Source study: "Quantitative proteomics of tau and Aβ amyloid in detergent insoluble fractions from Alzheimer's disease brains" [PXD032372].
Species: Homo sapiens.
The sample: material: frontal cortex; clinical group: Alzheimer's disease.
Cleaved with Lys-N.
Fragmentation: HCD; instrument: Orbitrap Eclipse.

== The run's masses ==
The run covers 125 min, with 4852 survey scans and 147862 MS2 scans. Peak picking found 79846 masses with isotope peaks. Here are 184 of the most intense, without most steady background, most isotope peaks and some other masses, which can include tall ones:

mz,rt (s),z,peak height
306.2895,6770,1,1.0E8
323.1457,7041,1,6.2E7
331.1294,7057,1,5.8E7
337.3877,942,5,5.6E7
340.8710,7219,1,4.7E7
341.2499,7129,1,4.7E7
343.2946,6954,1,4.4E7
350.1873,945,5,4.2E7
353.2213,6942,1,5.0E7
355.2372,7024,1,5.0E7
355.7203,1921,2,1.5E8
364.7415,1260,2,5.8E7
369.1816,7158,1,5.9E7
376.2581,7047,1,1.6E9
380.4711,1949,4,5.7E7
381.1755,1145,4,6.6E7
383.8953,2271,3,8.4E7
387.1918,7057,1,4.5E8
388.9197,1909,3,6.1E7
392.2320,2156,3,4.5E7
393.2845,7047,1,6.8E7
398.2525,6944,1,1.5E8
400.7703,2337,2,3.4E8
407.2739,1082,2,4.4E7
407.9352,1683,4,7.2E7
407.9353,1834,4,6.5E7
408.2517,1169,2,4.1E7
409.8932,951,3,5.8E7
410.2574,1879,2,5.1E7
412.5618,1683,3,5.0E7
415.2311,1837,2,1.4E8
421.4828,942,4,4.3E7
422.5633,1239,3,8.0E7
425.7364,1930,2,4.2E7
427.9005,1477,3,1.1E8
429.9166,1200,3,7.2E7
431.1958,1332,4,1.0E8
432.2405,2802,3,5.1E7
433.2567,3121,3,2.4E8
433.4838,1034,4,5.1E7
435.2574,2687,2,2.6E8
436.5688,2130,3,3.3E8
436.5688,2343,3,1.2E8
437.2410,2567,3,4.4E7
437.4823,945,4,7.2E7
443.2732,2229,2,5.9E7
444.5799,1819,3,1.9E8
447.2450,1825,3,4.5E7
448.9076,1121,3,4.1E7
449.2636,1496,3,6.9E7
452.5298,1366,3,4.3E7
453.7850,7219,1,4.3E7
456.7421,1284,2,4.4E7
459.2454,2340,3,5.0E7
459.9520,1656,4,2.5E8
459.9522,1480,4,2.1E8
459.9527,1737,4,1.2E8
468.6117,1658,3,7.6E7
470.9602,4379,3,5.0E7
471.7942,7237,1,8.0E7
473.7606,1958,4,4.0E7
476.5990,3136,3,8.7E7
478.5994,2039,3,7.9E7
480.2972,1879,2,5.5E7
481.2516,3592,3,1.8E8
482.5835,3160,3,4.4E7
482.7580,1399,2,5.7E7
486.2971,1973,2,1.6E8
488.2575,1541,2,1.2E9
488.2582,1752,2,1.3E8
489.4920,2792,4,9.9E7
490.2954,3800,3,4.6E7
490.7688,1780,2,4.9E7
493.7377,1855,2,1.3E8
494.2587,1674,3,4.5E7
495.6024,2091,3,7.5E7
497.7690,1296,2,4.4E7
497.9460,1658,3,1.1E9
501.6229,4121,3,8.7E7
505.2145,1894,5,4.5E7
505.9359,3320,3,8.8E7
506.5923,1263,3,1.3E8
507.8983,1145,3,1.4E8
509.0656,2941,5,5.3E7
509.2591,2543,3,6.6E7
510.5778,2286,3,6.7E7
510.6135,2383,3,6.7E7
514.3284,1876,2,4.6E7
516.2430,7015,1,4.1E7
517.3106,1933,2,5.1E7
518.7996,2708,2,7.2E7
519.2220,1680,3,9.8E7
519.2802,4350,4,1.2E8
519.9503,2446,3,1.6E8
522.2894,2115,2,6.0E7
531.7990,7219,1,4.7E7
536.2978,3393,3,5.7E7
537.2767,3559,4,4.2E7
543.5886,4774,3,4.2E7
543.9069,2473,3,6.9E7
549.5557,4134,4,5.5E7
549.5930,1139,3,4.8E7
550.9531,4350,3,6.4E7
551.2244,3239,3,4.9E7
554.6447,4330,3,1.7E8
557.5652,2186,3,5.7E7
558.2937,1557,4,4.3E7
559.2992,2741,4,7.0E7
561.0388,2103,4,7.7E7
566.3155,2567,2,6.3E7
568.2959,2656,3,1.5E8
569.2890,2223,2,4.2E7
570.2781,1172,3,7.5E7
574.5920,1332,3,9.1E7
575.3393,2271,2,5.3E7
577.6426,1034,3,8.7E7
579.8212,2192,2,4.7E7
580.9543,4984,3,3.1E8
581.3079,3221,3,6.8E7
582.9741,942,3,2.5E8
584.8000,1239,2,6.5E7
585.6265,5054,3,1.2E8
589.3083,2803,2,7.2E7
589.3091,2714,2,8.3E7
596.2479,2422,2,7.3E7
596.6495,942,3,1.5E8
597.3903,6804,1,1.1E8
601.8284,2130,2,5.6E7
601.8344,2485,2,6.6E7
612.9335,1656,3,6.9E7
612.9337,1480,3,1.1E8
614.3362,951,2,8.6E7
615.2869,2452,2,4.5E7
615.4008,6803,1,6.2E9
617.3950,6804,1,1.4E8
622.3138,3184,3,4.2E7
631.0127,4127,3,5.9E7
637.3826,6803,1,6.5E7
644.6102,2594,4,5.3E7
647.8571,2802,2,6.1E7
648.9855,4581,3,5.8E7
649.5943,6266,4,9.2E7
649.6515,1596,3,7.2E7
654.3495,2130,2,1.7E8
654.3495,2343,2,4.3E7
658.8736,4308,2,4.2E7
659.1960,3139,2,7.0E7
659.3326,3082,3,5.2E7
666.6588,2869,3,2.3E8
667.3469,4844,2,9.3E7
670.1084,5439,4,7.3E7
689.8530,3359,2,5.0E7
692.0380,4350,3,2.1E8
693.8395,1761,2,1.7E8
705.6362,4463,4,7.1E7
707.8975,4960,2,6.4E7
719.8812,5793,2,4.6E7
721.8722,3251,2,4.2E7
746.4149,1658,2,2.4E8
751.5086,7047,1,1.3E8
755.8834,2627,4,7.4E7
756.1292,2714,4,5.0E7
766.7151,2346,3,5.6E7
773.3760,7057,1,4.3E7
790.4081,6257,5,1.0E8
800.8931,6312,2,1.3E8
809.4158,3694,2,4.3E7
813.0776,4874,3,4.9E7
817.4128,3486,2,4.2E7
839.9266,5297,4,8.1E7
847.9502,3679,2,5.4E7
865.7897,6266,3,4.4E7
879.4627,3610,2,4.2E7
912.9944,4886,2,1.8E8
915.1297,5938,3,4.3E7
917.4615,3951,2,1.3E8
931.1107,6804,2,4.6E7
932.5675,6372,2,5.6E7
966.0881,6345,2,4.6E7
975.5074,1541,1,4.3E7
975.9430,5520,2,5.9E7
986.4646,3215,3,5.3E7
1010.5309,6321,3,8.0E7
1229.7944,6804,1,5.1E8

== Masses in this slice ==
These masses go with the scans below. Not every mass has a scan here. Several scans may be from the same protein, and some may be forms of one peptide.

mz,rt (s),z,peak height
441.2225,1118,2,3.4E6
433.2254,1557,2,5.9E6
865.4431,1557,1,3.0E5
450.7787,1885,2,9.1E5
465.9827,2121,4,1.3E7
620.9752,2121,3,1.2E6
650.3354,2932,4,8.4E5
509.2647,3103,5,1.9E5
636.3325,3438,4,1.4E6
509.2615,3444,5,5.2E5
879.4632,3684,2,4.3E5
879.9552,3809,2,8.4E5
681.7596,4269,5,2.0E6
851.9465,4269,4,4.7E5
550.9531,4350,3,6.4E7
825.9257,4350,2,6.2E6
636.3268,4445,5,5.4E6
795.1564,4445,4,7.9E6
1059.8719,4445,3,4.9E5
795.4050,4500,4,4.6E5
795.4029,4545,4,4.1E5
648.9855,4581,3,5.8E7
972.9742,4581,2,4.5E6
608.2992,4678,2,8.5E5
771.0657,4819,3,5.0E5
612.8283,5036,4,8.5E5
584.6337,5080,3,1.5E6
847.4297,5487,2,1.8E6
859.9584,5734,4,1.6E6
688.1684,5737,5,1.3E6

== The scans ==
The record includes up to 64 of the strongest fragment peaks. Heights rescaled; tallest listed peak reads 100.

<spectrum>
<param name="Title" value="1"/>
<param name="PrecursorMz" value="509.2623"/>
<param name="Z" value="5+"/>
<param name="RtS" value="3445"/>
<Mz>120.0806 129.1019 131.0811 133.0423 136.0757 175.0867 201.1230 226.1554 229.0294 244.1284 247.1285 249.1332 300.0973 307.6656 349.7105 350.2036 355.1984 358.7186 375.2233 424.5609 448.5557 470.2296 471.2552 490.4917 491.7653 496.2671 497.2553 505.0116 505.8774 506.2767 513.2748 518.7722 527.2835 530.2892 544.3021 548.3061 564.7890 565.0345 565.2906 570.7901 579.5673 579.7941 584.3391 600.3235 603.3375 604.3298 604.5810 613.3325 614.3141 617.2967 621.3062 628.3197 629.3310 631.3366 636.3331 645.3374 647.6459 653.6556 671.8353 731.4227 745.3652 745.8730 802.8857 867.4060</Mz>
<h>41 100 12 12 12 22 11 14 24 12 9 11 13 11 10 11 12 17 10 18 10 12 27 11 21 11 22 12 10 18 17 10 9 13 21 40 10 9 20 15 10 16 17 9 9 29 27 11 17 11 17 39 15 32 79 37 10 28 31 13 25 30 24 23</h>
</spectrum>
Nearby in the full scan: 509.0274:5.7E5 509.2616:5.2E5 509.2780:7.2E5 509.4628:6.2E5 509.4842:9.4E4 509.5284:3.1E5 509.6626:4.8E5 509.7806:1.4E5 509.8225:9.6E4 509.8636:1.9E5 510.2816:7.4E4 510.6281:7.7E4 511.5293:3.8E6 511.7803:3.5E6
Peak annotations: y4 497.26, y4^2 249.13, y8^2 491.77, y9^2 548.31, y10^2 628.32, y11^2 671.84, y12^2 745.37, y13^2 802.89, y14^2 867.41, y15^3 621.31, y16^3 653.66, b5 471.26, b6 584.34, b10^2 527.28, b10-17^2 518.77, internal PKE 355.20, internal PKEN[Deamidated]F 617.30, F immonium 120.08, C(cam) immonium 133.04, y12^2 isotope 745.87
Plausible peptides:
  KSAPSIPKEN[Deamidated]FSC[Carbamidomethyl]LTRLDHNRA - firm
From: Malate dehydrogenase, cytoplasmic (MDH1, P40925)

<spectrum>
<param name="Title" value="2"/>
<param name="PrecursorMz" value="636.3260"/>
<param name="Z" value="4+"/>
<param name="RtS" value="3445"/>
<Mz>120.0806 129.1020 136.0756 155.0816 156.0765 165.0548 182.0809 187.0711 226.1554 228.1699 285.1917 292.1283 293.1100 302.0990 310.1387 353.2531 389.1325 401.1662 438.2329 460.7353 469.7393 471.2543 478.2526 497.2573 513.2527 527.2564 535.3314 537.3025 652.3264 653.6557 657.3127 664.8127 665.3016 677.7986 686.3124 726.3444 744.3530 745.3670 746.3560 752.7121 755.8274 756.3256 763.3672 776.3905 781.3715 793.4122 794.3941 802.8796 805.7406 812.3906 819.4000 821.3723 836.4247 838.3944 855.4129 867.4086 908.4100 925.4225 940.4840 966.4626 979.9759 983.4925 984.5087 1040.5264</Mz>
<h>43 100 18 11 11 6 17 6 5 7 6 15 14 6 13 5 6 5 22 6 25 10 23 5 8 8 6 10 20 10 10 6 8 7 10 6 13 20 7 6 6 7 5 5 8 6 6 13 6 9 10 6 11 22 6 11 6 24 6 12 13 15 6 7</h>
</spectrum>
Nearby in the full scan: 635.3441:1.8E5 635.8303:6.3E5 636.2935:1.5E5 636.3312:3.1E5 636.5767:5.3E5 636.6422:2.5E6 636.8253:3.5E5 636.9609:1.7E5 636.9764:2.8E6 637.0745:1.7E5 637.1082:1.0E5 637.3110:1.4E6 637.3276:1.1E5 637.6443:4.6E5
The same neutral mass as scan 1, at another charge and at about the same time. Recurring here: scan 1's b5, y4, y12^2, y13^2, y14^2 and y16^3.
Peak annotations: y4 497.26, y12^2 745.37, y13^2 802.88, y14^2 867.41, y16^2 979.98, y16^3 653.66, y19^3 752.71, y20^3 776.39, b5 471.25, F immonium 120.08
Plausible peptides:
  KSAPSIPKEN[Deamidated]FSC[Carbamidomethyl]LTRLDHNRA - good
From: Malate dehydrogenase, cytoplasmic (MDH1, P40925)

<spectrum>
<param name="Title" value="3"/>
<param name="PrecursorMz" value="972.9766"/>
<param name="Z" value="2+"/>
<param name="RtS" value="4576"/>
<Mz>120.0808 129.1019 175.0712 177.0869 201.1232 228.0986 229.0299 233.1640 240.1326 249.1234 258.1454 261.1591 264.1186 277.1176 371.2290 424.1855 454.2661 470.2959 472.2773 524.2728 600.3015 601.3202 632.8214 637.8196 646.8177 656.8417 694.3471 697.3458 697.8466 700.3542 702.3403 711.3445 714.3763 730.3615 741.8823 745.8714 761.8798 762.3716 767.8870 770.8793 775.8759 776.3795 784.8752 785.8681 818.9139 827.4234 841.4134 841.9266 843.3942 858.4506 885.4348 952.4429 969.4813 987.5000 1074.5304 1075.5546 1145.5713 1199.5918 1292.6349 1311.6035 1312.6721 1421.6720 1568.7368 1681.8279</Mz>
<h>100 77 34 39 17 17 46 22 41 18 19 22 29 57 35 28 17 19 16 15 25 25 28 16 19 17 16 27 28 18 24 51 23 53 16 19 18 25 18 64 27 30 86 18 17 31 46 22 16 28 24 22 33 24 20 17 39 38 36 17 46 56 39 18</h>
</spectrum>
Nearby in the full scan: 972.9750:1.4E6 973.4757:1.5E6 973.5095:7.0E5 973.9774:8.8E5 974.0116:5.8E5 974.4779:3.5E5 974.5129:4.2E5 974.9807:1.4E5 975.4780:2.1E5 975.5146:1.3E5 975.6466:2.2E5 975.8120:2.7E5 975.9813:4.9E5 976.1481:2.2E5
Peak annotations: y2 177.09, y3 264.12, y5 524.27, b2 258.15, b3 371.23, b4 472.28, b5 601.32, b6 730.36, b7 858.45, b8 987.50, b9 1074.53, b10 1145.57, b11 1292.63, b11^2 646.82, b12 1421.67, b12^2 711.34, b13 1568.74, b13^2 784.88, b14 1681.83, b14^2 841.41, b2-18 240.13, b4-18 454.27, b8-18 969.48, b11-18^2 637.82, b12-18^2 702.34, b13-18^2 775.88, internal SS 175.07, internal LS 201.12, internal FL-28 233.16, internal FE-28 249.12, internal FL 261.16, internal FE 277.12, internal FEF 424.19, F immonium 120.08, b13-18^2 isotope 776.38
Plausible peptides:
  KELTEEKESAFEFLSSA - firm
From: Malate dehydrogenase, cytoplasmic (MDH1, P40925)

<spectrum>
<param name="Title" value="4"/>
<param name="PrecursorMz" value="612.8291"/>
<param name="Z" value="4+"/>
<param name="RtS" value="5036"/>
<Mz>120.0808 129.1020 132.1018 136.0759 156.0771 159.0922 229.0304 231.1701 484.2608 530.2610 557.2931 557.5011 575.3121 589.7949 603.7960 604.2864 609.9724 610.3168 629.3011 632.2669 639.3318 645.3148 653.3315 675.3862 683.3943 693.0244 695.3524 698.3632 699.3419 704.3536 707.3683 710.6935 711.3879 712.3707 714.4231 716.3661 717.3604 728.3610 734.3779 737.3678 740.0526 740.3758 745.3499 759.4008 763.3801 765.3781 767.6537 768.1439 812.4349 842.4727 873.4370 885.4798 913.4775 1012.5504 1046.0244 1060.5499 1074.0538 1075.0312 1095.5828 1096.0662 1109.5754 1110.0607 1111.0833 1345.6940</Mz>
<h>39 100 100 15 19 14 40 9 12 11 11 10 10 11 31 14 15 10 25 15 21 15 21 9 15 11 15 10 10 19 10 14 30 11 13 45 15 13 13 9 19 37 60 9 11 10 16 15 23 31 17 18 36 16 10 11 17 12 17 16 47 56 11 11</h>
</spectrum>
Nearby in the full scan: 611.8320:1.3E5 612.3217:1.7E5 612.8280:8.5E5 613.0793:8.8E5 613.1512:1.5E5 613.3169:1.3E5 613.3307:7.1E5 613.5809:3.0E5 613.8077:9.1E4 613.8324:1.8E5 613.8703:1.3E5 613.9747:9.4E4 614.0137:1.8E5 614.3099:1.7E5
Peak annotations: y1 132.10, y2 231.17, y7 714.42, y8 842.47, b5 632.27, b6 745.35, b7 873.44, b9^2 530.26, b10^2 603.80, b11^2 653.33, b19^2 1074.05, b19^3 716.37, b20^2 1109.58, b20^3 740.05, a6 717.36, F immonium 120.08, W immonium 159.09
Plausible peptides:
  KDDSWLKGEFVTTVQQRGAAVI - firm
From: Malate dehydrogenase, cytoplasmic (MDH1, P40925)

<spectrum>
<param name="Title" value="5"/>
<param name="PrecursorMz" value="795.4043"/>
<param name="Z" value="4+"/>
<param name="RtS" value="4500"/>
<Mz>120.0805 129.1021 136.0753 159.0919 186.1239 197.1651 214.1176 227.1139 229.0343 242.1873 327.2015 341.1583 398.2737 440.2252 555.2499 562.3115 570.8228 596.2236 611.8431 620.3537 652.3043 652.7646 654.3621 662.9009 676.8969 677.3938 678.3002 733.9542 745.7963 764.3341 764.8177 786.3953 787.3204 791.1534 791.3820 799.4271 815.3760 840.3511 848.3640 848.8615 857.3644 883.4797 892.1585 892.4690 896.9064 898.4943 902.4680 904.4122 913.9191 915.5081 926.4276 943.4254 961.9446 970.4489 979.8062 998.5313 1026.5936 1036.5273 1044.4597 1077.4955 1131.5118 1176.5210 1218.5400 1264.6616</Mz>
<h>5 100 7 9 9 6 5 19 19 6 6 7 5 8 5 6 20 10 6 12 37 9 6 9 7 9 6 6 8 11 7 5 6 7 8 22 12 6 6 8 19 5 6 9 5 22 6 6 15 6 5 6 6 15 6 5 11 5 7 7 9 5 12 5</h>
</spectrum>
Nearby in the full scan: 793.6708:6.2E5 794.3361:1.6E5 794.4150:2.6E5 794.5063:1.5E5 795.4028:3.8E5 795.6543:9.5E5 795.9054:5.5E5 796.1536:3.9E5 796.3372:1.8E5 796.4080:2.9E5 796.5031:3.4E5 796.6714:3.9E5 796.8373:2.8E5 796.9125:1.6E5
Peak annotations: y2 227.11, y3 341.16, y4 440.23, y5 555.25, y6 652.30, y7 815.38, y8 943.43, y9 1044.46, y10 1131.51, y11 1218.54, y12^2 678.30, y14^2 764.33, y15^2 857.36, y16^2 913.92, y17^2 970.45, y27^3 979.81, b2 242.19, b4 398.27, b8 799.43, b9 898.49, b10 1026.59, b11^2 570.82, b12^2 620.35, b13^2 676.90, b18^3 654.36, y15-18^2 848.36, y15-17^2 848.86, y17-17^2 961.94, b11-17^2 562.31, b12-17^2 611.84, parent-17^4 791.15, internal NV-28 186.12, internal NV 214.12, internal NVI 327.20, Y immonium 136.08, W immonium 159.09, b13^2 isotope 677.39
Plausible peptides:
  KLGVTANDVKNVIIWGN[Deamidated]HSSTQYPDVNHA - good
From: Malate dehydrogenase, cytoplasmic (MDH1, P40925)

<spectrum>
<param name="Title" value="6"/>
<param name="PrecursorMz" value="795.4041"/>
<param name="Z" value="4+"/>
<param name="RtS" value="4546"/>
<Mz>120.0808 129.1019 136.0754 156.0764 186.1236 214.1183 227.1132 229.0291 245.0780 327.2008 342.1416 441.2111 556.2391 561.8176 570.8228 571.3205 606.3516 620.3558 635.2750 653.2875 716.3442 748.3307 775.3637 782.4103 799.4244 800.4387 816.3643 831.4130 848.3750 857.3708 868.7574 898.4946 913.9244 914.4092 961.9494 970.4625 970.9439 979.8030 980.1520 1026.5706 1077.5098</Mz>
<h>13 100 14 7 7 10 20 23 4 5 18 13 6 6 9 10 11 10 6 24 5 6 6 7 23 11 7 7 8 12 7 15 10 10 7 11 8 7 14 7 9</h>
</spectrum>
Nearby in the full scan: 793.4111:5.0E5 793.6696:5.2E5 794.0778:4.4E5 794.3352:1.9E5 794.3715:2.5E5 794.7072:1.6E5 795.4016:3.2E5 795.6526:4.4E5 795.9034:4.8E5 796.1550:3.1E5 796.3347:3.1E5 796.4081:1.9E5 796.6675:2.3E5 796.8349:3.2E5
The same precursor as scan 5. A modification may sit on another residue here, which would move the fragments between the two sites. Recurring here: that scan's b9, b11^2, b12^2, y2, y15^2, y16^2, y17^2 and y27^3.
Peak annotations: y2 227.11, y3 342.14, y4 441.21, y5 556.24, y6 653.29, y7 816.36, y15^2 857.37, y16^2 913.92, y17^2 970.46, y27^3 979.80, b8 799.42, b9 898.49, b11^2 570.82, b12^2 620.36, y6-18 635.28, y15-18^2 848.38, y17-17^2 961.95, b8-17 782.41, b11-18^2 561.82, internal NV-28 186.12, internal NV 214.12, internal NVI 327.20, Y immonium 136.08, b11^2 isotope 571.32
Plausible peptides:
  KLGVTANDVKNVIIWGNHSSTQYPDVN[Deamidated]HA - good
From: Malate dehydrogenase, cytoplasmic (MDH1, P40925)

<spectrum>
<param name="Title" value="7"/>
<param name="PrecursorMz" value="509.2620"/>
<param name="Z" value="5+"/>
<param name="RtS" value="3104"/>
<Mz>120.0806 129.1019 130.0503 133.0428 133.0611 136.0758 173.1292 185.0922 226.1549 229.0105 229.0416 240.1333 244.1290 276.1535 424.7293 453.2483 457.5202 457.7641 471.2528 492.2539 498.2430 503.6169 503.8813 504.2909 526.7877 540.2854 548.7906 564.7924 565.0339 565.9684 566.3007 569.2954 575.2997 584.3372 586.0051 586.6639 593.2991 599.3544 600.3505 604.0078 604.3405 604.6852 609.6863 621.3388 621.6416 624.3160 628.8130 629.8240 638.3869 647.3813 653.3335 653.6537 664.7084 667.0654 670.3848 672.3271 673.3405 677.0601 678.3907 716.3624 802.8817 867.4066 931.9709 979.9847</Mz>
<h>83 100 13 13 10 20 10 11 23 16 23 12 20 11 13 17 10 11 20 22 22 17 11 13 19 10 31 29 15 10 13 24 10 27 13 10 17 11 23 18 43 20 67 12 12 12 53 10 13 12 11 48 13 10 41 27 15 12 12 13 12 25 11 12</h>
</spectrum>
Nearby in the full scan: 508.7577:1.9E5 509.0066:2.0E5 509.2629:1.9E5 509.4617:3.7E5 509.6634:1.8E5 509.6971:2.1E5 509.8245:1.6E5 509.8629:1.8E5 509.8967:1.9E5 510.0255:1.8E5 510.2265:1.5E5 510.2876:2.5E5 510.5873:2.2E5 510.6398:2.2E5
Same neutral mass as scan 2, in a different charge state, but 6 min earlier. A modification may sit on another residue here, which would move the fragments between the two sites. The peaks in common include that scan's b5, y13^2, y14^2, y16^2 and y16^3.
Peak annotations: y4 498.24, y8^2 492.25, y9^2 548.79, y10^2 628.81, y11^2 672.33, y13^2 802.88, y14^2 867.41, y16^2 979.98, y16^3 653.65, b5 471.25, b6 584.34, b10^2 526.79, y9-17^2 540.29, b5-18 453.25, F immonium 120.08, C(cam) immonium 133.04
Plausible peptides:
  KSAPSIPKENFSC[Carbamidomethyl]LTRLDHN[Deamidated]RA - fair
From: Malate dehydrogenase, cytoplasmic (MDH1, P40925), if the peptide is right

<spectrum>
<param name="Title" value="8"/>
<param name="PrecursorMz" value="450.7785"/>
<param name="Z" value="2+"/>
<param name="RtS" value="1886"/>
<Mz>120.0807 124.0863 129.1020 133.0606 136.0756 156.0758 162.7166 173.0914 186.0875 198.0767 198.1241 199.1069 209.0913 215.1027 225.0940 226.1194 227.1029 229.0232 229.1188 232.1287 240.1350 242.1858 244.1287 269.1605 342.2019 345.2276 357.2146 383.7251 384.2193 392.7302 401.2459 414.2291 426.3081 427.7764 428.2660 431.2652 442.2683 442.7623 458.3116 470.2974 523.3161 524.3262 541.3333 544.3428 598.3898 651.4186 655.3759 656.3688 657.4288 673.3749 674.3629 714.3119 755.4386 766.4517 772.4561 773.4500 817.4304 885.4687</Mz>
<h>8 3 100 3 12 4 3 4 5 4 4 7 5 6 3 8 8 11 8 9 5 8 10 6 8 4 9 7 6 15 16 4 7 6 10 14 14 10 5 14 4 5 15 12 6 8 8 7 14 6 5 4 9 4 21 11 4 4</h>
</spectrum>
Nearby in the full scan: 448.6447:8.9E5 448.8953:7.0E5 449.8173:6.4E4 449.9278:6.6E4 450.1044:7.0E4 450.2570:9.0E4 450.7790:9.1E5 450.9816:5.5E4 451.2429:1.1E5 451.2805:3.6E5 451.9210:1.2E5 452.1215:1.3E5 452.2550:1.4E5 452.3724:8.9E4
Peak annotations: y2 232.13, y4 431.27, y5 544.34, y6 657.43, y7 772.46, b2 244.13, b3 357.21, b4 470.30, b5 598.39, y2-17 215.10, b2-18 226.12, b2-17 227.10, b6-18 651.42, b7-17 766.45, b7-17^2 383.73, parent-17^2 442.27, internal DLL 342.20, internal LLKA 426.31
Plausible peptides:
  KDLLKANV - firm
From: Malate dehydrogenase, cytoplasmic (MDH1, P40925) (or a close relative)

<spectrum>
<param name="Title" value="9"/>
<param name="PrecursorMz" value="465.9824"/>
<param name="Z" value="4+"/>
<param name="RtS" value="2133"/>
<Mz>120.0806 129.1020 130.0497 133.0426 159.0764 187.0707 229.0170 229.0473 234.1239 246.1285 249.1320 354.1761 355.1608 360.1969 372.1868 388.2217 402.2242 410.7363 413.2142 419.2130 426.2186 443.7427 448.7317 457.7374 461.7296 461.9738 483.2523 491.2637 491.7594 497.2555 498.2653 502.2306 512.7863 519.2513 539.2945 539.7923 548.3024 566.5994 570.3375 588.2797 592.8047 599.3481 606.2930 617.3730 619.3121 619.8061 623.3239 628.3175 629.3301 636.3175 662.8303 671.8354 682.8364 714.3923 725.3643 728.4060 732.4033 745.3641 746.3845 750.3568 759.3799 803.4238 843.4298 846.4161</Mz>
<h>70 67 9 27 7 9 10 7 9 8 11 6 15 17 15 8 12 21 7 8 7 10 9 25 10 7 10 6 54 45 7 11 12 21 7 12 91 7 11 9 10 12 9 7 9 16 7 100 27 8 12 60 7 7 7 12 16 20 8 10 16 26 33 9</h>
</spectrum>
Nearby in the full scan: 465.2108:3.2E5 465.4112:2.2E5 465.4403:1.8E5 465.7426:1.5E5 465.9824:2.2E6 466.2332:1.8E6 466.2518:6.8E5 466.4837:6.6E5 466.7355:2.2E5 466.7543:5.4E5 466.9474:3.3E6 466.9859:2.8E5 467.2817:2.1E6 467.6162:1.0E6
Relative to scan 1, this peptide measures about 681.37 Da lighter. The peaks in common include that scan's y4, y4^2, y8^2, y9^2, y10^2, y11^2 and y12^2.
Peak annotations: y3 360.20, y4 497.26, y4^2 249.13, y6 725.36, y8^2 491.76, y9^2 548.30, y10^2 628.32, y10^3 419.21, y11^2 671.84, y12^2 745.36, b3 372.19, b4 519.25, b5 606.29, b11^2 682.84, y8-17^2 483.25, y9-18^2 539.29, y9-17^2 539.79, y10-18^2 619.31, y10-17^2 619.81, y11-18^2 662.83, b3-18 354.18, b3-17 355.16, b4-17 502.23, b5-18 588.28, parent-17^4 461.73, F immonium 120.08, C(cam) immonium 133.04
Plausible peptides:
  KENFSC[Carbamidomethyl]LTRLDHNRA - firm
From: Malate dehydrogenase, cytoplasmic (MDH1, P40925)

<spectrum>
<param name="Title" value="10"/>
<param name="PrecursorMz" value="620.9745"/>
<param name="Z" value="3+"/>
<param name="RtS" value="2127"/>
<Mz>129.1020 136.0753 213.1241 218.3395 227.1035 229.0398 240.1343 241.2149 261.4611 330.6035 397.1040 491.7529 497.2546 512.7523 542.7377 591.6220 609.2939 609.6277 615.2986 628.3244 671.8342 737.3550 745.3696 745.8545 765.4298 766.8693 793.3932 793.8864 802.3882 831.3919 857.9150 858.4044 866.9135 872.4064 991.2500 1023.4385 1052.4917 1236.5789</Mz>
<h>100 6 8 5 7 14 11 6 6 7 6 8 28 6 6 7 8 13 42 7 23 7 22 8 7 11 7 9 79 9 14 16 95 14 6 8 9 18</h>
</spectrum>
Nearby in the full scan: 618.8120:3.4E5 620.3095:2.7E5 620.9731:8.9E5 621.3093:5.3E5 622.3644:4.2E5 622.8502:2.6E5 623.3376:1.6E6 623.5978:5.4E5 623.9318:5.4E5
Same neutral mass as scan 9, at another charge and at about the same time. The peaks in common include that scan's y4, y8^2, y10^2, y11^2 and y12^2.
Peak annotations: y4 497.25, y8^2 491.75, y10^2 628.32, y11^2 671.83, y12^2 745.37, y13^2 802.39, y14^2 866.91, y13-18^2 793.39, y13-17^2 793.89, y14-18^2 857.92, y14-17^2 858.40, b2-18 240.13, parent-17^3 615.30
Plausible peptides:
  KENFSC[Carbamidomethyl]LTRLDHNRA - firm
From: Malate dehydrogenase, cytoplasmic (MDH1, P40925)

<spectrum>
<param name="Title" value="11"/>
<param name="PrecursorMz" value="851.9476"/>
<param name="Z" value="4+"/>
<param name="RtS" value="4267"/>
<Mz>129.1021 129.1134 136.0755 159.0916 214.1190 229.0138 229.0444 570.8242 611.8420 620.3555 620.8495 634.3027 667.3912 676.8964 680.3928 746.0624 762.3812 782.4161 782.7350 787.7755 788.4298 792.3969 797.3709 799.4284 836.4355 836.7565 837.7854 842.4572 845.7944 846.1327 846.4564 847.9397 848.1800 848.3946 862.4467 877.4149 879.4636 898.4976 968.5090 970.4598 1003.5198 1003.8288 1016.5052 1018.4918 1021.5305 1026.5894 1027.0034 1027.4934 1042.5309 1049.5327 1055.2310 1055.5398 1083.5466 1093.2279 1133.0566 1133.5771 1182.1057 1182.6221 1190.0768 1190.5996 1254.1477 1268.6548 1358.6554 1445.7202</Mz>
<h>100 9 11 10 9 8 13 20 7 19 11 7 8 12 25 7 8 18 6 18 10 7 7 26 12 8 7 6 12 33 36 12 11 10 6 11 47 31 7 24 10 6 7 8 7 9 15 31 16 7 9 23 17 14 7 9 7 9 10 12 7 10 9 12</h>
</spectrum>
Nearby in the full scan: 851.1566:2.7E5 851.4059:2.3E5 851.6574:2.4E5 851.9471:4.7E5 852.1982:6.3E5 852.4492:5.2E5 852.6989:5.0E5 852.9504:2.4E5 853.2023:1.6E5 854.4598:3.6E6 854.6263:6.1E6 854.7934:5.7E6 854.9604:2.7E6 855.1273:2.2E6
Against scan 5, the neutral mass is about 226.17 Da heavier. Shared peaks include that scan's b8, b9, b10, b11^2, b12^2 and b13^2. Moved by the same mass, divided by the ion's charge: scan 5's y14^2 to 877.41 (y16^2 here), y15^2 to 970.46 (y17^2 here), y16^2 to 1027.00 (y18^2 here), y17^2 to 1083.55 (y19^2 here).
Peak annotations: y6 667.39, y7 782.42, y8 879.46, y9 1042.53, y12 1358.66, y13 1445.72, y16^2 877.41, y17^2 970.46, y18^2 1027.00, y19^2 1083.55, y20^2 1133.06, y21^2 1190.08, y22^2 1254.15, y22^3 836.44, b8 799.43, b9 898.50, b10 1026.59, b11^2 570.82, b12^2 620.36, b13^2 676.90, b22^2 1182.11, b22^3 788.43, y8-17 862.45, y18-17^2 1018.49, b12-17^2 611.84, internal NV 214.12, Y immonium 136.08, W immonium 159.09
Plausible peptides:
  KLGVTANDVKNVIIWGNHSSTQYPDVNHAKV - good
From: Malate dehydrogenase, cytoplasmic (MDH1, P40925)

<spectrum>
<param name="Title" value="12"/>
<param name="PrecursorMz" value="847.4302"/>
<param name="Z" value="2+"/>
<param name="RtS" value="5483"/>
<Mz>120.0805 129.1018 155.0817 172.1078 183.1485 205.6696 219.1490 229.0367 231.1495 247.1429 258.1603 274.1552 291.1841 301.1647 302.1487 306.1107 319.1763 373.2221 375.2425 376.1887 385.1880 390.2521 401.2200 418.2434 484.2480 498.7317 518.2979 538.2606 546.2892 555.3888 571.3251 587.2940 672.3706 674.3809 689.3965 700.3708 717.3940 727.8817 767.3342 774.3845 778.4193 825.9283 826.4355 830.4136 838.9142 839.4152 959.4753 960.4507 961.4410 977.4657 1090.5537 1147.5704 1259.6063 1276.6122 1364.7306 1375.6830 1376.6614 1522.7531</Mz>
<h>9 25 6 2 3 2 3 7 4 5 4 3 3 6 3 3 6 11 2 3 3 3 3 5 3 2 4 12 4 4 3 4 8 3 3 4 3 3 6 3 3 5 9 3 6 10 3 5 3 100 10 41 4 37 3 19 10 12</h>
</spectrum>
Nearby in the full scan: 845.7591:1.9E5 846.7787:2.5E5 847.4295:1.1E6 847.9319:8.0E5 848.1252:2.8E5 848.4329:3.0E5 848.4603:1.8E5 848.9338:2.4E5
Peak annotations: y4 538.26, y6 767.33, y8 977.47, y9 1090.55, y10 1147.57, y11 1276.61, y12 1375.68, y13 1522.75, b1 172.11, b2 319.18, b3 418.24, b6 717.39, y8-17 960.45, b2-18 301.16, b2-17 302.15, b3-17 401.22, b6-17 700.37, a2 291.18, a3 390.25, a6 689.40, parent-17^2 838.91, internal FV-28 219.15, internal FV 247.14, internal FVE 376.19, F immonium 120.08, parent-17^2 isotope 839.42
Plausible peptides:
  [Carbamyl]-KFVEGLPINDFSRE - good
From: Malate dehydrogenase, cytoplasmic (MDH1, P40925)

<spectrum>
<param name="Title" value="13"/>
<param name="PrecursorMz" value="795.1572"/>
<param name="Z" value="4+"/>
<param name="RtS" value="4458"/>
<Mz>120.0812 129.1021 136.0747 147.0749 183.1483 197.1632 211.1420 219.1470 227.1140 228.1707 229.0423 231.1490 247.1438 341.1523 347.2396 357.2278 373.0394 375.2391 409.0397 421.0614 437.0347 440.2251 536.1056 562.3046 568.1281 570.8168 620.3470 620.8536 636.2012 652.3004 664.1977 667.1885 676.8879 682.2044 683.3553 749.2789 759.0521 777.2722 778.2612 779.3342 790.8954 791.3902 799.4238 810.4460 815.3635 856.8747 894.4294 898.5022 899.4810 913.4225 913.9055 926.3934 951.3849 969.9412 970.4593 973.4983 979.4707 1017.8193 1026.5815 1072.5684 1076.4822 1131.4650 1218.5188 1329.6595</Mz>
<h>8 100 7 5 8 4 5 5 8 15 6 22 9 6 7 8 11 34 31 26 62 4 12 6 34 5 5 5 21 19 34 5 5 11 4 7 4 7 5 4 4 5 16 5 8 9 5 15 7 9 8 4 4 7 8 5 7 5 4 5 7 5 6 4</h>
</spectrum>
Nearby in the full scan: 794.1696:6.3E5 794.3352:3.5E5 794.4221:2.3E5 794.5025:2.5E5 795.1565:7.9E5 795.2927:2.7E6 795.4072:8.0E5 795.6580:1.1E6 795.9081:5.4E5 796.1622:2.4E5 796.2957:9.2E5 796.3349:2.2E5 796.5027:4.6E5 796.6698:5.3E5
Relative to scan 6, the neutral mass is about 0.99 Da lighter. Recurring here: scan 6's b8, b9, b11^2, b12^2 and y2. Moved by the same mass, divided by the ion's charge: scan 6's y3 to 341.15, y4 to 440.23, y6 to 652.30, y7 to 815.36, y15^2 to 856.87.
Peak annotations: y2 227.11, y3 341.15, y4 440.23, y6 652.30, y7 815.36, y11 1218.52, y15^2 856.87, y16^2 913.42, y17^2 969.94, y27^3 979.47, b8 799.42, b9 898.50, b10 1026.58, b11^2 570.82, b12^2 620.35, b13^2 676.89, y8-17 926.39, b11-17^2 562.30, parent-17^4 790.90, Y immonium 136.07, b12^2 isotope 620.85
Plausible peptides:
  KLGVTANDVKNVIIWGNHSSTQYPDVNHA - firm
From: Malate dehydrogenase, cytoplasmic (MDH1, P40925)

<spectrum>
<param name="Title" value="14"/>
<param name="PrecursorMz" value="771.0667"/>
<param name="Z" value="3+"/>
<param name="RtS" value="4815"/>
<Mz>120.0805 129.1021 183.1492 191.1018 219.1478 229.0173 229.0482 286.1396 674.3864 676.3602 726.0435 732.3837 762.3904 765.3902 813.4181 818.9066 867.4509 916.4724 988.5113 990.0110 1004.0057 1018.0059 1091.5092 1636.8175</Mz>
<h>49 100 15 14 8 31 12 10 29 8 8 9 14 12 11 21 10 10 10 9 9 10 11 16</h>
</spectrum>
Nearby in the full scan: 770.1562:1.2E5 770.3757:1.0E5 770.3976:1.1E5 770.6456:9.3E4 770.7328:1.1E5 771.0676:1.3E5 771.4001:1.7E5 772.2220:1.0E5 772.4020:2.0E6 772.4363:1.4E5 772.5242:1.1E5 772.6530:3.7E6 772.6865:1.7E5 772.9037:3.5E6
Peak annotations: y2 191.10, y14 1636.82, y14^2 818.91, y18^2 1018.01, b6 674.39, b17^2 1004.01, internal VEG 286.14, F immonium 120.08
Plausible peptides:
  KFVEGLPINDFSREKMDLTA selected as M+1 - tentative
From: Malate dehydrogenase, cytoplasmic (MDH1, P40925), if the peptide is right

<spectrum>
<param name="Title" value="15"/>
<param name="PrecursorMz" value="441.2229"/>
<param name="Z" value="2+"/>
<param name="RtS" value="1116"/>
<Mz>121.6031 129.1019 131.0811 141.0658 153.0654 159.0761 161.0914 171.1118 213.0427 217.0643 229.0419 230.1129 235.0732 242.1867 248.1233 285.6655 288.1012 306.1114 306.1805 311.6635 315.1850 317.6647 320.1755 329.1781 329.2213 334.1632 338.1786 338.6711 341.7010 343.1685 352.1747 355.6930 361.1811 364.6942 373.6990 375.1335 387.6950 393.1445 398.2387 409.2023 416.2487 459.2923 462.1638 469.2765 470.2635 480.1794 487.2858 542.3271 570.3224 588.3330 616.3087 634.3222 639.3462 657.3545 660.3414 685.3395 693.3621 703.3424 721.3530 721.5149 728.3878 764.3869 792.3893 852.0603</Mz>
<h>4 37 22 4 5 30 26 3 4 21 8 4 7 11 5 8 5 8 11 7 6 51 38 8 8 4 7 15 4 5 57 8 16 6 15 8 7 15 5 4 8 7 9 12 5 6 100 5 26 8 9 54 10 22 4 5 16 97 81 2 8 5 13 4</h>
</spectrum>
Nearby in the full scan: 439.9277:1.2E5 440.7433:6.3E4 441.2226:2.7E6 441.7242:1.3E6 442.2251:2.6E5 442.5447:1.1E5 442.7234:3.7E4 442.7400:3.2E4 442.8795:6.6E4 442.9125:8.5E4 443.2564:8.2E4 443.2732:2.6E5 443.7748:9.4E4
Peak annotations: y2 161.09, y3 248.12, b2 242.19, b3 329.22, b4 416.25, b5 487.29, b6 634.32, b6^2 317.66, b7 721.35, b7^2 361.18, b8 792.39, y3-18 230.11, b4-18 398.24, b5-18 469.28, b5-17 470.26, b6-64 570.32, b6-18 616.31, b7-64 657.35, b7-18 703.34, b7-18^2 352.17, b8-64 728.39, b8-18^2 387.70, a5 459.29, a7 693.36, internal SA-28 131.08, internal SA-18 141.07, internal SA 159.08, internal M[Oxidation]S-18 217.06, internal M[Oxidation]S 235.07, internal SAM[Oxidation]-18 288.10, internal SAM[Oxidation] 306.11, internal SSAM[Oxidation] 393.14
Plausible peptides:
  KLSSAM[Oxidation]SAA - firm
From: Malate dehydrogenase, cytoplasmic (MDH1, P40925)

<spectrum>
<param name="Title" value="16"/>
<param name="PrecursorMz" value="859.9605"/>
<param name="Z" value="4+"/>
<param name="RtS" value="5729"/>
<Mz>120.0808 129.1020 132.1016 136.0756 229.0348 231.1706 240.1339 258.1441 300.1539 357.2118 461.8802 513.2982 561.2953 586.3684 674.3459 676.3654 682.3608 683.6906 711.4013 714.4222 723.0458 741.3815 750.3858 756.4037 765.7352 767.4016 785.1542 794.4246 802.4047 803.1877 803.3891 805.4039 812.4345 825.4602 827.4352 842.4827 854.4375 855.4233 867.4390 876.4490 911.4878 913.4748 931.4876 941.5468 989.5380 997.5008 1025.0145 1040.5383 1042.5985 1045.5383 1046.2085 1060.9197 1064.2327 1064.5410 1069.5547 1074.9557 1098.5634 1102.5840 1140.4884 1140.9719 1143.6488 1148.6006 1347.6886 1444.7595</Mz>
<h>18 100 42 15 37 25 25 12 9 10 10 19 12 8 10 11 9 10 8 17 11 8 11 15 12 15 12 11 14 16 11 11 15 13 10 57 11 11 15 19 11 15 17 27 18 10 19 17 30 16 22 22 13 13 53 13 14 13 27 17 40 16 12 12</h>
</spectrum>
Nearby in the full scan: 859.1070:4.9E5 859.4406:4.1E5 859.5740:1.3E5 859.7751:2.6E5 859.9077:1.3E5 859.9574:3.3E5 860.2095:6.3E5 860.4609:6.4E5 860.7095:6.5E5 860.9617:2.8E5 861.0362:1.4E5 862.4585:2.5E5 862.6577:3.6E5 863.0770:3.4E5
Relative to scan 4, the neutral mass is about 988.53 Da heavier. Recurring here: that scan's y1, y2, y7 and y8. Shifted by that mass, divided by the ion's charge: that scan's b20^3 to 1069.55 (b29^3 here).
Peak annotations: y1 132.10, y2 231.17, y6 586.37, y7 714.42, y8 842.48, y9 941.55, y10 1042.60, y11 1143.65, b2 258.14, b3 357.21, b5 513.30, b6 676.37, b7 805.40, b8 876.45, b9 989.54, b12 1347.69, b12^2 674.35, b15^2 867.44, b16^2 931.49, b29^3 1069.55, b30^3 1102.58, y8-17 825.46, b2-18 240.13, F immonium 120.08, Y immonium 136.08
Plausible peptides:
  KEVGVYEALKDDSWLKGEFVTTVQQRGAAVI - firm
From: Malate dehydrogenase, cytoplasmic (MDH1, P40925)

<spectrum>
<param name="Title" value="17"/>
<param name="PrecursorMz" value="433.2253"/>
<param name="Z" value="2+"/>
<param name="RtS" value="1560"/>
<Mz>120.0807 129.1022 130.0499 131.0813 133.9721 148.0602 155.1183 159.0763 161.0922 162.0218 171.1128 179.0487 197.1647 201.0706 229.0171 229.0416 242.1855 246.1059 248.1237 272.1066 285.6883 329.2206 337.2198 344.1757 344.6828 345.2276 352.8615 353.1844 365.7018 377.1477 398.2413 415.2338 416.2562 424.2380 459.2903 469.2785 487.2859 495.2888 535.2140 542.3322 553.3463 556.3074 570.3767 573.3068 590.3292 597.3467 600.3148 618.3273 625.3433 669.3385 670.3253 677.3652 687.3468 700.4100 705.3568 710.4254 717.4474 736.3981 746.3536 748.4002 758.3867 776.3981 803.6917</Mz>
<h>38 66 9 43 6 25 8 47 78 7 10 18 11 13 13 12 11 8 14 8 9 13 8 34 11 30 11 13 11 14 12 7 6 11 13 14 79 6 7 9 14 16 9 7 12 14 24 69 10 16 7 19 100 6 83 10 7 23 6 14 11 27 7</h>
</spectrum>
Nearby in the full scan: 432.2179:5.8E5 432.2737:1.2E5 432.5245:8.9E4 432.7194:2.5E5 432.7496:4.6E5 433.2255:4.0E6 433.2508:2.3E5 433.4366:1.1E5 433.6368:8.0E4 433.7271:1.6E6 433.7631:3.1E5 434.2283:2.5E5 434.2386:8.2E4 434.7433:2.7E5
Relative to scan 15, the neutral mass is about 16.00 Da lighter. Shared peaks include scan 15's b2, b3, b4, b5, y2 and y3. Moved by the same mass, divided by the ion's charge: that scan's b6 to 618.33, b7 to 705.36, b7^2 to 353.18, b8 to 776.40.
Peak annotations: y2 161.09, y3 248.12, b2 242.19, b3 329.22, b4 416.26, b5 487.29, b6 618.33, b7 705.36, b7^2 353.18, b8 776.40, b4-18 398.24, b5-18 469.28, b6-18 600.31, b7-18 687.35, b7-18^2 344.18, b8-18 758.39, a5 459.29, a6 590.33, a7 677.37, a8 748.40, internal SA-28 131.08, internal SA 159.08, internal SSAM 377.15
Plausible peptides:
  KLSSAMSAA - firm
From: Malate dehydrogenase, cytoplasmic (MDH1, P40925)

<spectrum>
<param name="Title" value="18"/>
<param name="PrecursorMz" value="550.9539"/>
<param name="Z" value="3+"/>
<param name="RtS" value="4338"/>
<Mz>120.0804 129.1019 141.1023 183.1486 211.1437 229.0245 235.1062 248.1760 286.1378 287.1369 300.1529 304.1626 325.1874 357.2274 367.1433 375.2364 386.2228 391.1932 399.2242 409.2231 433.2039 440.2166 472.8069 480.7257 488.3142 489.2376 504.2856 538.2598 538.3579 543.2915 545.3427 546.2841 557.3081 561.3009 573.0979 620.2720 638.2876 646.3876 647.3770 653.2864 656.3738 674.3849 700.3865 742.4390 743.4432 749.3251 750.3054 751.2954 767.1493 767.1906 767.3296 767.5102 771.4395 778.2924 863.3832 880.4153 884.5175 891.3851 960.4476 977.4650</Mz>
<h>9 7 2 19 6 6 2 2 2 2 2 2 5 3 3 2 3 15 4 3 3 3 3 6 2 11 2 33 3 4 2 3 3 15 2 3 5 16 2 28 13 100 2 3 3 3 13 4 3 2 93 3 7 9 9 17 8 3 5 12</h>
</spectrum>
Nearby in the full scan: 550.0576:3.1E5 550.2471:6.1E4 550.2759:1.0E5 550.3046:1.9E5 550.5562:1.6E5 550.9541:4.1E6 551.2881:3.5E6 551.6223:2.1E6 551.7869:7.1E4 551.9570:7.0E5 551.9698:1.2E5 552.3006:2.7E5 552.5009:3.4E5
Compared with scan 12, this peptide measures about 43.01 Da lighter. Shared peaks include that scan's y4, y6 and y8. Moved by the same mass: scan 12's b3 to 375.24, b6 to 674.38.
Peak annotations: y2 304.16, y3 391.19, y4 538.26, y5 653.29, y6 767.33, y7 880.42, y8 977.47, y8^2 489.24, b3 375.24, b4 504.29, b5 561.30, b6 674.38, b7 771.44, b7^2 386.22, b8 884.52, y2-17 287.14, y6-18 749.33, y6-17 750.31, y7-17 863.38, y8-17 960.45, y8-17^2 480.73, b3-18 357.23, b5-18 543.29, b6-18 656.37, a2 248.18, a6 646.39, a7 743.44, internal LP-28 183.15, internal LP 211.14, internal FS 235.11, internal VEG 286.14, internal EGL 300.15, internal PIN 325.19, internal VEGL 399.22, internal FVEG 433.20, F immonium 120.08
Plausible peptides:
  KFVEGLPINDFSRE - firm
From: Malate dehydrogenase, cytoplasmic (MDH1, P40925)

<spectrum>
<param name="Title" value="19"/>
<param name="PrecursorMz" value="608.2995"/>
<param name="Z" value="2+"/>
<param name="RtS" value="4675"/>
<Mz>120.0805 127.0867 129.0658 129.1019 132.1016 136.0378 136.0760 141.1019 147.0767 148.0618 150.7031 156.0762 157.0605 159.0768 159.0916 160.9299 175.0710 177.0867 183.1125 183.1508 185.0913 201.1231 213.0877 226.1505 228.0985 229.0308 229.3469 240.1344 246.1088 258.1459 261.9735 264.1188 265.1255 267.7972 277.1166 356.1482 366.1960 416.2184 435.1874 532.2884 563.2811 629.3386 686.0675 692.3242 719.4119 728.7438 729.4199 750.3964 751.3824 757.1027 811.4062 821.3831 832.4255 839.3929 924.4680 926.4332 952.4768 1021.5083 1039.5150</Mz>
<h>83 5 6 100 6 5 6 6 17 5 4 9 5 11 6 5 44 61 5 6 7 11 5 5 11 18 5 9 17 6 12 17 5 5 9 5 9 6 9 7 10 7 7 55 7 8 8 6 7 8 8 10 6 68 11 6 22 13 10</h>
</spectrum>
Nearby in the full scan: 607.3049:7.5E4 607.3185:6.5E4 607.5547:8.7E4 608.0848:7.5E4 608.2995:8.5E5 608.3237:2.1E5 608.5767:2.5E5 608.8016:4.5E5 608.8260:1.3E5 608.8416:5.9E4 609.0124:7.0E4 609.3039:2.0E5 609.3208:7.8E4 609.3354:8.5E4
Relative to scan 3, the neutral mass is about 729.35 Da lighter. The peaks in common include scan 3's b2, y2 and y3. Shifted by that mass: that scan's b10 to 416.22 (b4 here), b11 to 563.28 (b5 here), b12 to 692.32 (b6 here), b13 to 839.39 (b7 here), b14 to 952.48 (b8 here).
Peak annotations: y2 177.09, y3 264.12, b2 258.15, b4 416.22, b5 563.28, b6 692.32, b7 839.39, b8 952.48, b9 1039.52, y2-18 159.08, y3-18 246.11, b2-18 240.13, b7-18 821.38, internal SS-28 147.08, internal SS-18 157.06, internal SS 175.07, internal LS-18 183.11, internal LS 201.12, internal FE 277.12, internal ESAF 435.19, F immonium 120.08
Plausible peptides:
  KESAFEFLSSA - firm
From: Malate dehydrogenase, cytoplasmic (MDH1, P40925)

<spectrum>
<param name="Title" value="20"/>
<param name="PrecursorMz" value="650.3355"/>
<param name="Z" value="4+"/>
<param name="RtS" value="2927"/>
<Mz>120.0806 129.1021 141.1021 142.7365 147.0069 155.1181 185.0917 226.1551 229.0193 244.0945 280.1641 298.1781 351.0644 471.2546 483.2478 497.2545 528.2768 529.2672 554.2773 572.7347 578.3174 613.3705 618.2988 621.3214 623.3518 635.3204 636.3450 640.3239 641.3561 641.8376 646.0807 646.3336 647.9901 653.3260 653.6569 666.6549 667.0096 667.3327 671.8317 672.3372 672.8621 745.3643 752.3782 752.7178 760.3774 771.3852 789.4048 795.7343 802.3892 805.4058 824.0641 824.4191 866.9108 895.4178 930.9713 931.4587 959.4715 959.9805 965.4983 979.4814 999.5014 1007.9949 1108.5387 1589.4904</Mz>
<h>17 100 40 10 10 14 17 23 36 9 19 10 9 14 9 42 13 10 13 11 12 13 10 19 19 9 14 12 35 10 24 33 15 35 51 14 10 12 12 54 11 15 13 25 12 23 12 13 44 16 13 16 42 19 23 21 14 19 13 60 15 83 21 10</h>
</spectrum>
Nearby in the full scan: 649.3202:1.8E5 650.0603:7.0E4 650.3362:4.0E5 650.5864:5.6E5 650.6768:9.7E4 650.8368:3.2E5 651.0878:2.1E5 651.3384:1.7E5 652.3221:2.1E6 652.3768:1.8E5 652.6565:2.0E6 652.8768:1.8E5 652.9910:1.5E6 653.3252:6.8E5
Peak annotations: y4 497.25, y11^2 671.83, y12^2 745.36, y13^2 802.39, y14^2 866.91, y15^2 930.97, y16^2 979.48, y16^3 653.33, b5 528.28, b6 641.36, b13^2 752.38, y8-17 965.50, y8-17^2 483.25, b6-18 623.35, parent-17^4 646.08, F immonium 120.08, parent-17^4 isotope 646.33, y16^3 isotope 653.66
Plausible peptides:
  K[Carbamidomethyl]SAPSIPKENFSC[Carbamidomethyl]LTRLDHNRA - speculative
  [Carbamidomethyl]-KSAPSIPKENFSC[Carbamidomethyl]LTRLDHNRA - speculative
The doubt is over which residue is modified.
From: Malate dehydrogenase, cytoplasmic (MDH1, P40925), if the peptide is right

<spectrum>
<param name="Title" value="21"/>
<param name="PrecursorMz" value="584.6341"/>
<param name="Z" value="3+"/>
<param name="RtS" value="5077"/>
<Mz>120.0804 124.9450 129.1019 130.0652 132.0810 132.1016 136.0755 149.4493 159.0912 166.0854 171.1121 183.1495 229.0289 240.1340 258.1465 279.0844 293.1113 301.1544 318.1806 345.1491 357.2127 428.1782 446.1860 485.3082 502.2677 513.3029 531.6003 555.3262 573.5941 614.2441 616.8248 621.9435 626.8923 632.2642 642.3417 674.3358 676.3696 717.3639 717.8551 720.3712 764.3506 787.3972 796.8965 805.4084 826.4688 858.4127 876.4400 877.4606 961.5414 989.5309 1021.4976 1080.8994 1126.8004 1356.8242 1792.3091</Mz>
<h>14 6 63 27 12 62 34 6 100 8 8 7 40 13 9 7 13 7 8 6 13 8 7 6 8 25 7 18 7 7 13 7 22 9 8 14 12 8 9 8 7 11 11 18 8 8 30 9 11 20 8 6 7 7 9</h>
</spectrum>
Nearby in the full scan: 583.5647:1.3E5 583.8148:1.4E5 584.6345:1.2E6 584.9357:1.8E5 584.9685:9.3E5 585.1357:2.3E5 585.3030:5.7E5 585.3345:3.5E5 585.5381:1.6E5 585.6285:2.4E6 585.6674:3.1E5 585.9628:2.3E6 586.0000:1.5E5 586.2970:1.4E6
Relative to scan 16, the neutral mass is about 1684.93 Da lighter. The peaks in common include scan 16's b3, b5, b6, b7, b8, b9, b12^2 and y1.
Peak annotations: y1 132.10, y2 318.18, b2 258.15, b3 357.21, b5 513.30, b6 676.37, b7 805.41, b8 876.44, b9 989.53, b11^2 616.82, b12^2 674.34, b13^2 717.86, b2-18 240.13, b7-18 787.40, a5 485.31, internal YE 293.11, internal KDDS 446.19, Y immonium 136.08, W immonium 159.09
Plausible peptides:
  KEVGVYEALKDDSWL - firm
From: Malate dehydrogenase, cytoplasmic (MDH1, P40925)

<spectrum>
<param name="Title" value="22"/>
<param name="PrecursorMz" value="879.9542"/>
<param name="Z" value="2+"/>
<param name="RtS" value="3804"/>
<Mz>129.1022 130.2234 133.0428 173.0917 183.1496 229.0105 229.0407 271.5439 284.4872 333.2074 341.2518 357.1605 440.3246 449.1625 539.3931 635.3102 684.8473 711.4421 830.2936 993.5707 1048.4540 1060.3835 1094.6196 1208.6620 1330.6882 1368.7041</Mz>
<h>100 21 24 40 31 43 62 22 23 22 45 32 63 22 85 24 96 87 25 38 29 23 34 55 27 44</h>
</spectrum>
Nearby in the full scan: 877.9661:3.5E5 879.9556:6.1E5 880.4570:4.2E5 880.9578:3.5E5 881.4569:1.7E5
Peak annotations: y10 1048.45, b3 341.25, b4 440.32, b5 539.39, b7 711.44, b10 993.57, b11 1094.62, b12 1208.66, b13 1368.70, b13^2 684.85, internal TA 173.09, C(cam) immonium 133.04
Plausible peptides:
  KVIVVGN[Deamidated]PANTNC[Carbamidomethyl]LTAS - good
From: Malate dehydrogenase, cytoplasmic (MDH1, P40925)

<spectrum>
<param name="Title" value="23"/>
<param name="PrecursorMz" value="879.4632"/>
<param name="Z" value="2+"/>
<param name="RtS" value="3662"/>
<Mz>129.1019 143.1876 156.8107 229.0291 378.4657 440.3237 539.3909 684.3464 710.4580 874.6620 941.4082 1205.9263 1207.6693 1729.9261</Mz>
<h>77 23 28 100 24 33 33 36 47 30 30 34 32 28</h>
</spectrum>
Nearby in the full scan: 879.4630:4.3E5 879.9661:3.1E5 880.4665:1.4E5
Against scan 22, the neutral mass is about 0.98 Da lighter. Shared peaks include that scan's b4 and b5. Shifted by that mass, divided by the ion's charge: scan 22's b7 to 710.46, b12 to 1207.67, b13^2 to 684.35.
Peak annotations: b4 440.32, b5 539.39, b7 710.46, b12 1207.67, b13^2 684.35
Plausible peptides:
  KVIVVGNPANTNC[Carbamidomethyl]LTAS - good
From: Malate dehydrogenase, cytoplasmic (MDH1, P40925)

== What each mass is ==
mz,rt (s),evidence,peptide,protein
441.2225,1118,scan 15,KLSSAM[Oxidation]SAA,MDH1
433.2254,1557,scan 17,KLSSAMSAA,MDH1
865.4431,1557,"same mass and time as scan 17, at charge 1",KLSSAMSAA,MDH1
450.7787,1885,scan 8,KDLLKANV,MDH1 (or a close relative)
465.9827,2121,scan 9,KENFSC[Carbamidomethyl]LTRLDHNRA,MDH1
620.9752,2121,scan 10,KENFSC[Carbamidomethyl]LTRLDHNRA,MDH1
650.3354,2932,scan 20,K[Carbamidomethyl]SAPSIPKENFSC[Carbamidomethyl]LTRLDHNRA (only a guess),"MDH1, if the peptide is right"
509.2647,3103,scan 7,KSAPSIPKENFSC[Carbamidomethyl]LTRLDHN[Deamidated]RA (uncertain),"MDH1, if the peptide is right"
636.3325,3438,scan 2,KSAPSIPKEN[Deamidated]FSC[Carbamidomethyl]LTRLDHNRA,MDH1
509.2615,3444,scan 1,KSAPSIPKEN[Deamidated]FSC[Carbamidomethyl]LTRLDHNRA,MDH1
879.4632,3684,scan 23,KVIVVGNPANTNC[Carbamidomethyl]LTAS,MDH1
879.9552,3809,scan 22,KVIVVGN[Deamidated]PANTNC[Carbamidomethyl]LTAS,MDH1
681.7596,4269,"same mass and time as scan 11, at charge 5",KLGVTANDVKNVIIWGNHSSTQYPDVNHAKV,MDH1
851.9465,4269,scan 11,KLGVTANDVKNVIIWGNHSSTQYPDVNHAKV,MDH1
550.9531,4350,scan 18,KFVEGLPINDFSRE,MDH1
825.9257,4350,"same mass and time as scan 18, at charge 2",KFVEGLPINDFSRE,MDH1
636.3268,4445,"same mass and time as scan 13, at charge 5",KLGVTANDVKNVIIWGNHSSTQYPDVNHA,MDH1
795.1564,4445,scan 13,KLGVTANDVKNVIIWGNHSSTQYPDVNHA,MDH1
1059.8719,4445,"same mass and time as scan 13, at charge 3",KLGVTANDVKNVIIWGNHSSTQYPDVNHA,MDH1
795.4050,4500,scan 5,KLGVTANDVKNVIIWGN[Deamidated]HSSTQYPDVNHA,MDH1
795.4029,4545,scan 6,KLGVTANDVKNVIIWGNHSSTQYPDVN[Deamidated]HA,MDH1
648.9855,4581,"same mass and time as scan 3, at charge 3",KELTEEKESAFEFLSSA,MDH1
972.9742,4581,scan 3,KELTEEKESAFEFLSSA,MDH1
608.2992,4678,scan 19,KESAFEFLSSA,MDH1
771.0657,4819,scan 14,KFVEGLPINDFSREKMDLTA selected as M+1 (uncertain),"MDH1, if the peptide is right"
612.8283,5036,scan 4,KDDSWLKGEFVTTVQQRGAAVI,MDH1
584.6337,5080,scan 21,KEVGVYEALKDDSWL,MDH1
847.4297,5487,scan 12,[Carbamyl]-KFVEGLPINDFSRE,MDH1
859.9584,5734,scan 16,KEVGVYEALKDDSWLKGEFVTTVQQRGAAVI,MDH1
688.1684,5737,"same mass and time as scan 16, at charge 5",KEVGVYEALKDDSWLKGEFVTTVQQRGAAVI,MDH1

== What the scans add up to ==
- Scans 1, 2, 3, 4, 5, 6, 8, 9, 10, 11, 12, 13, 15, 16, 17, 18, 19, 21, 22 and 23: 13 peptides of Malate dehydrogenase, cytoplasmic (MDH1, P40925). These scans cover residues 99-106, 125-163, 170-200, 205-235, 239-247, 298-311 and 318-334 of its 334 residues. 1 of the peptides could also come from a close relative. Scans 7, 14 and 20 may belong here too.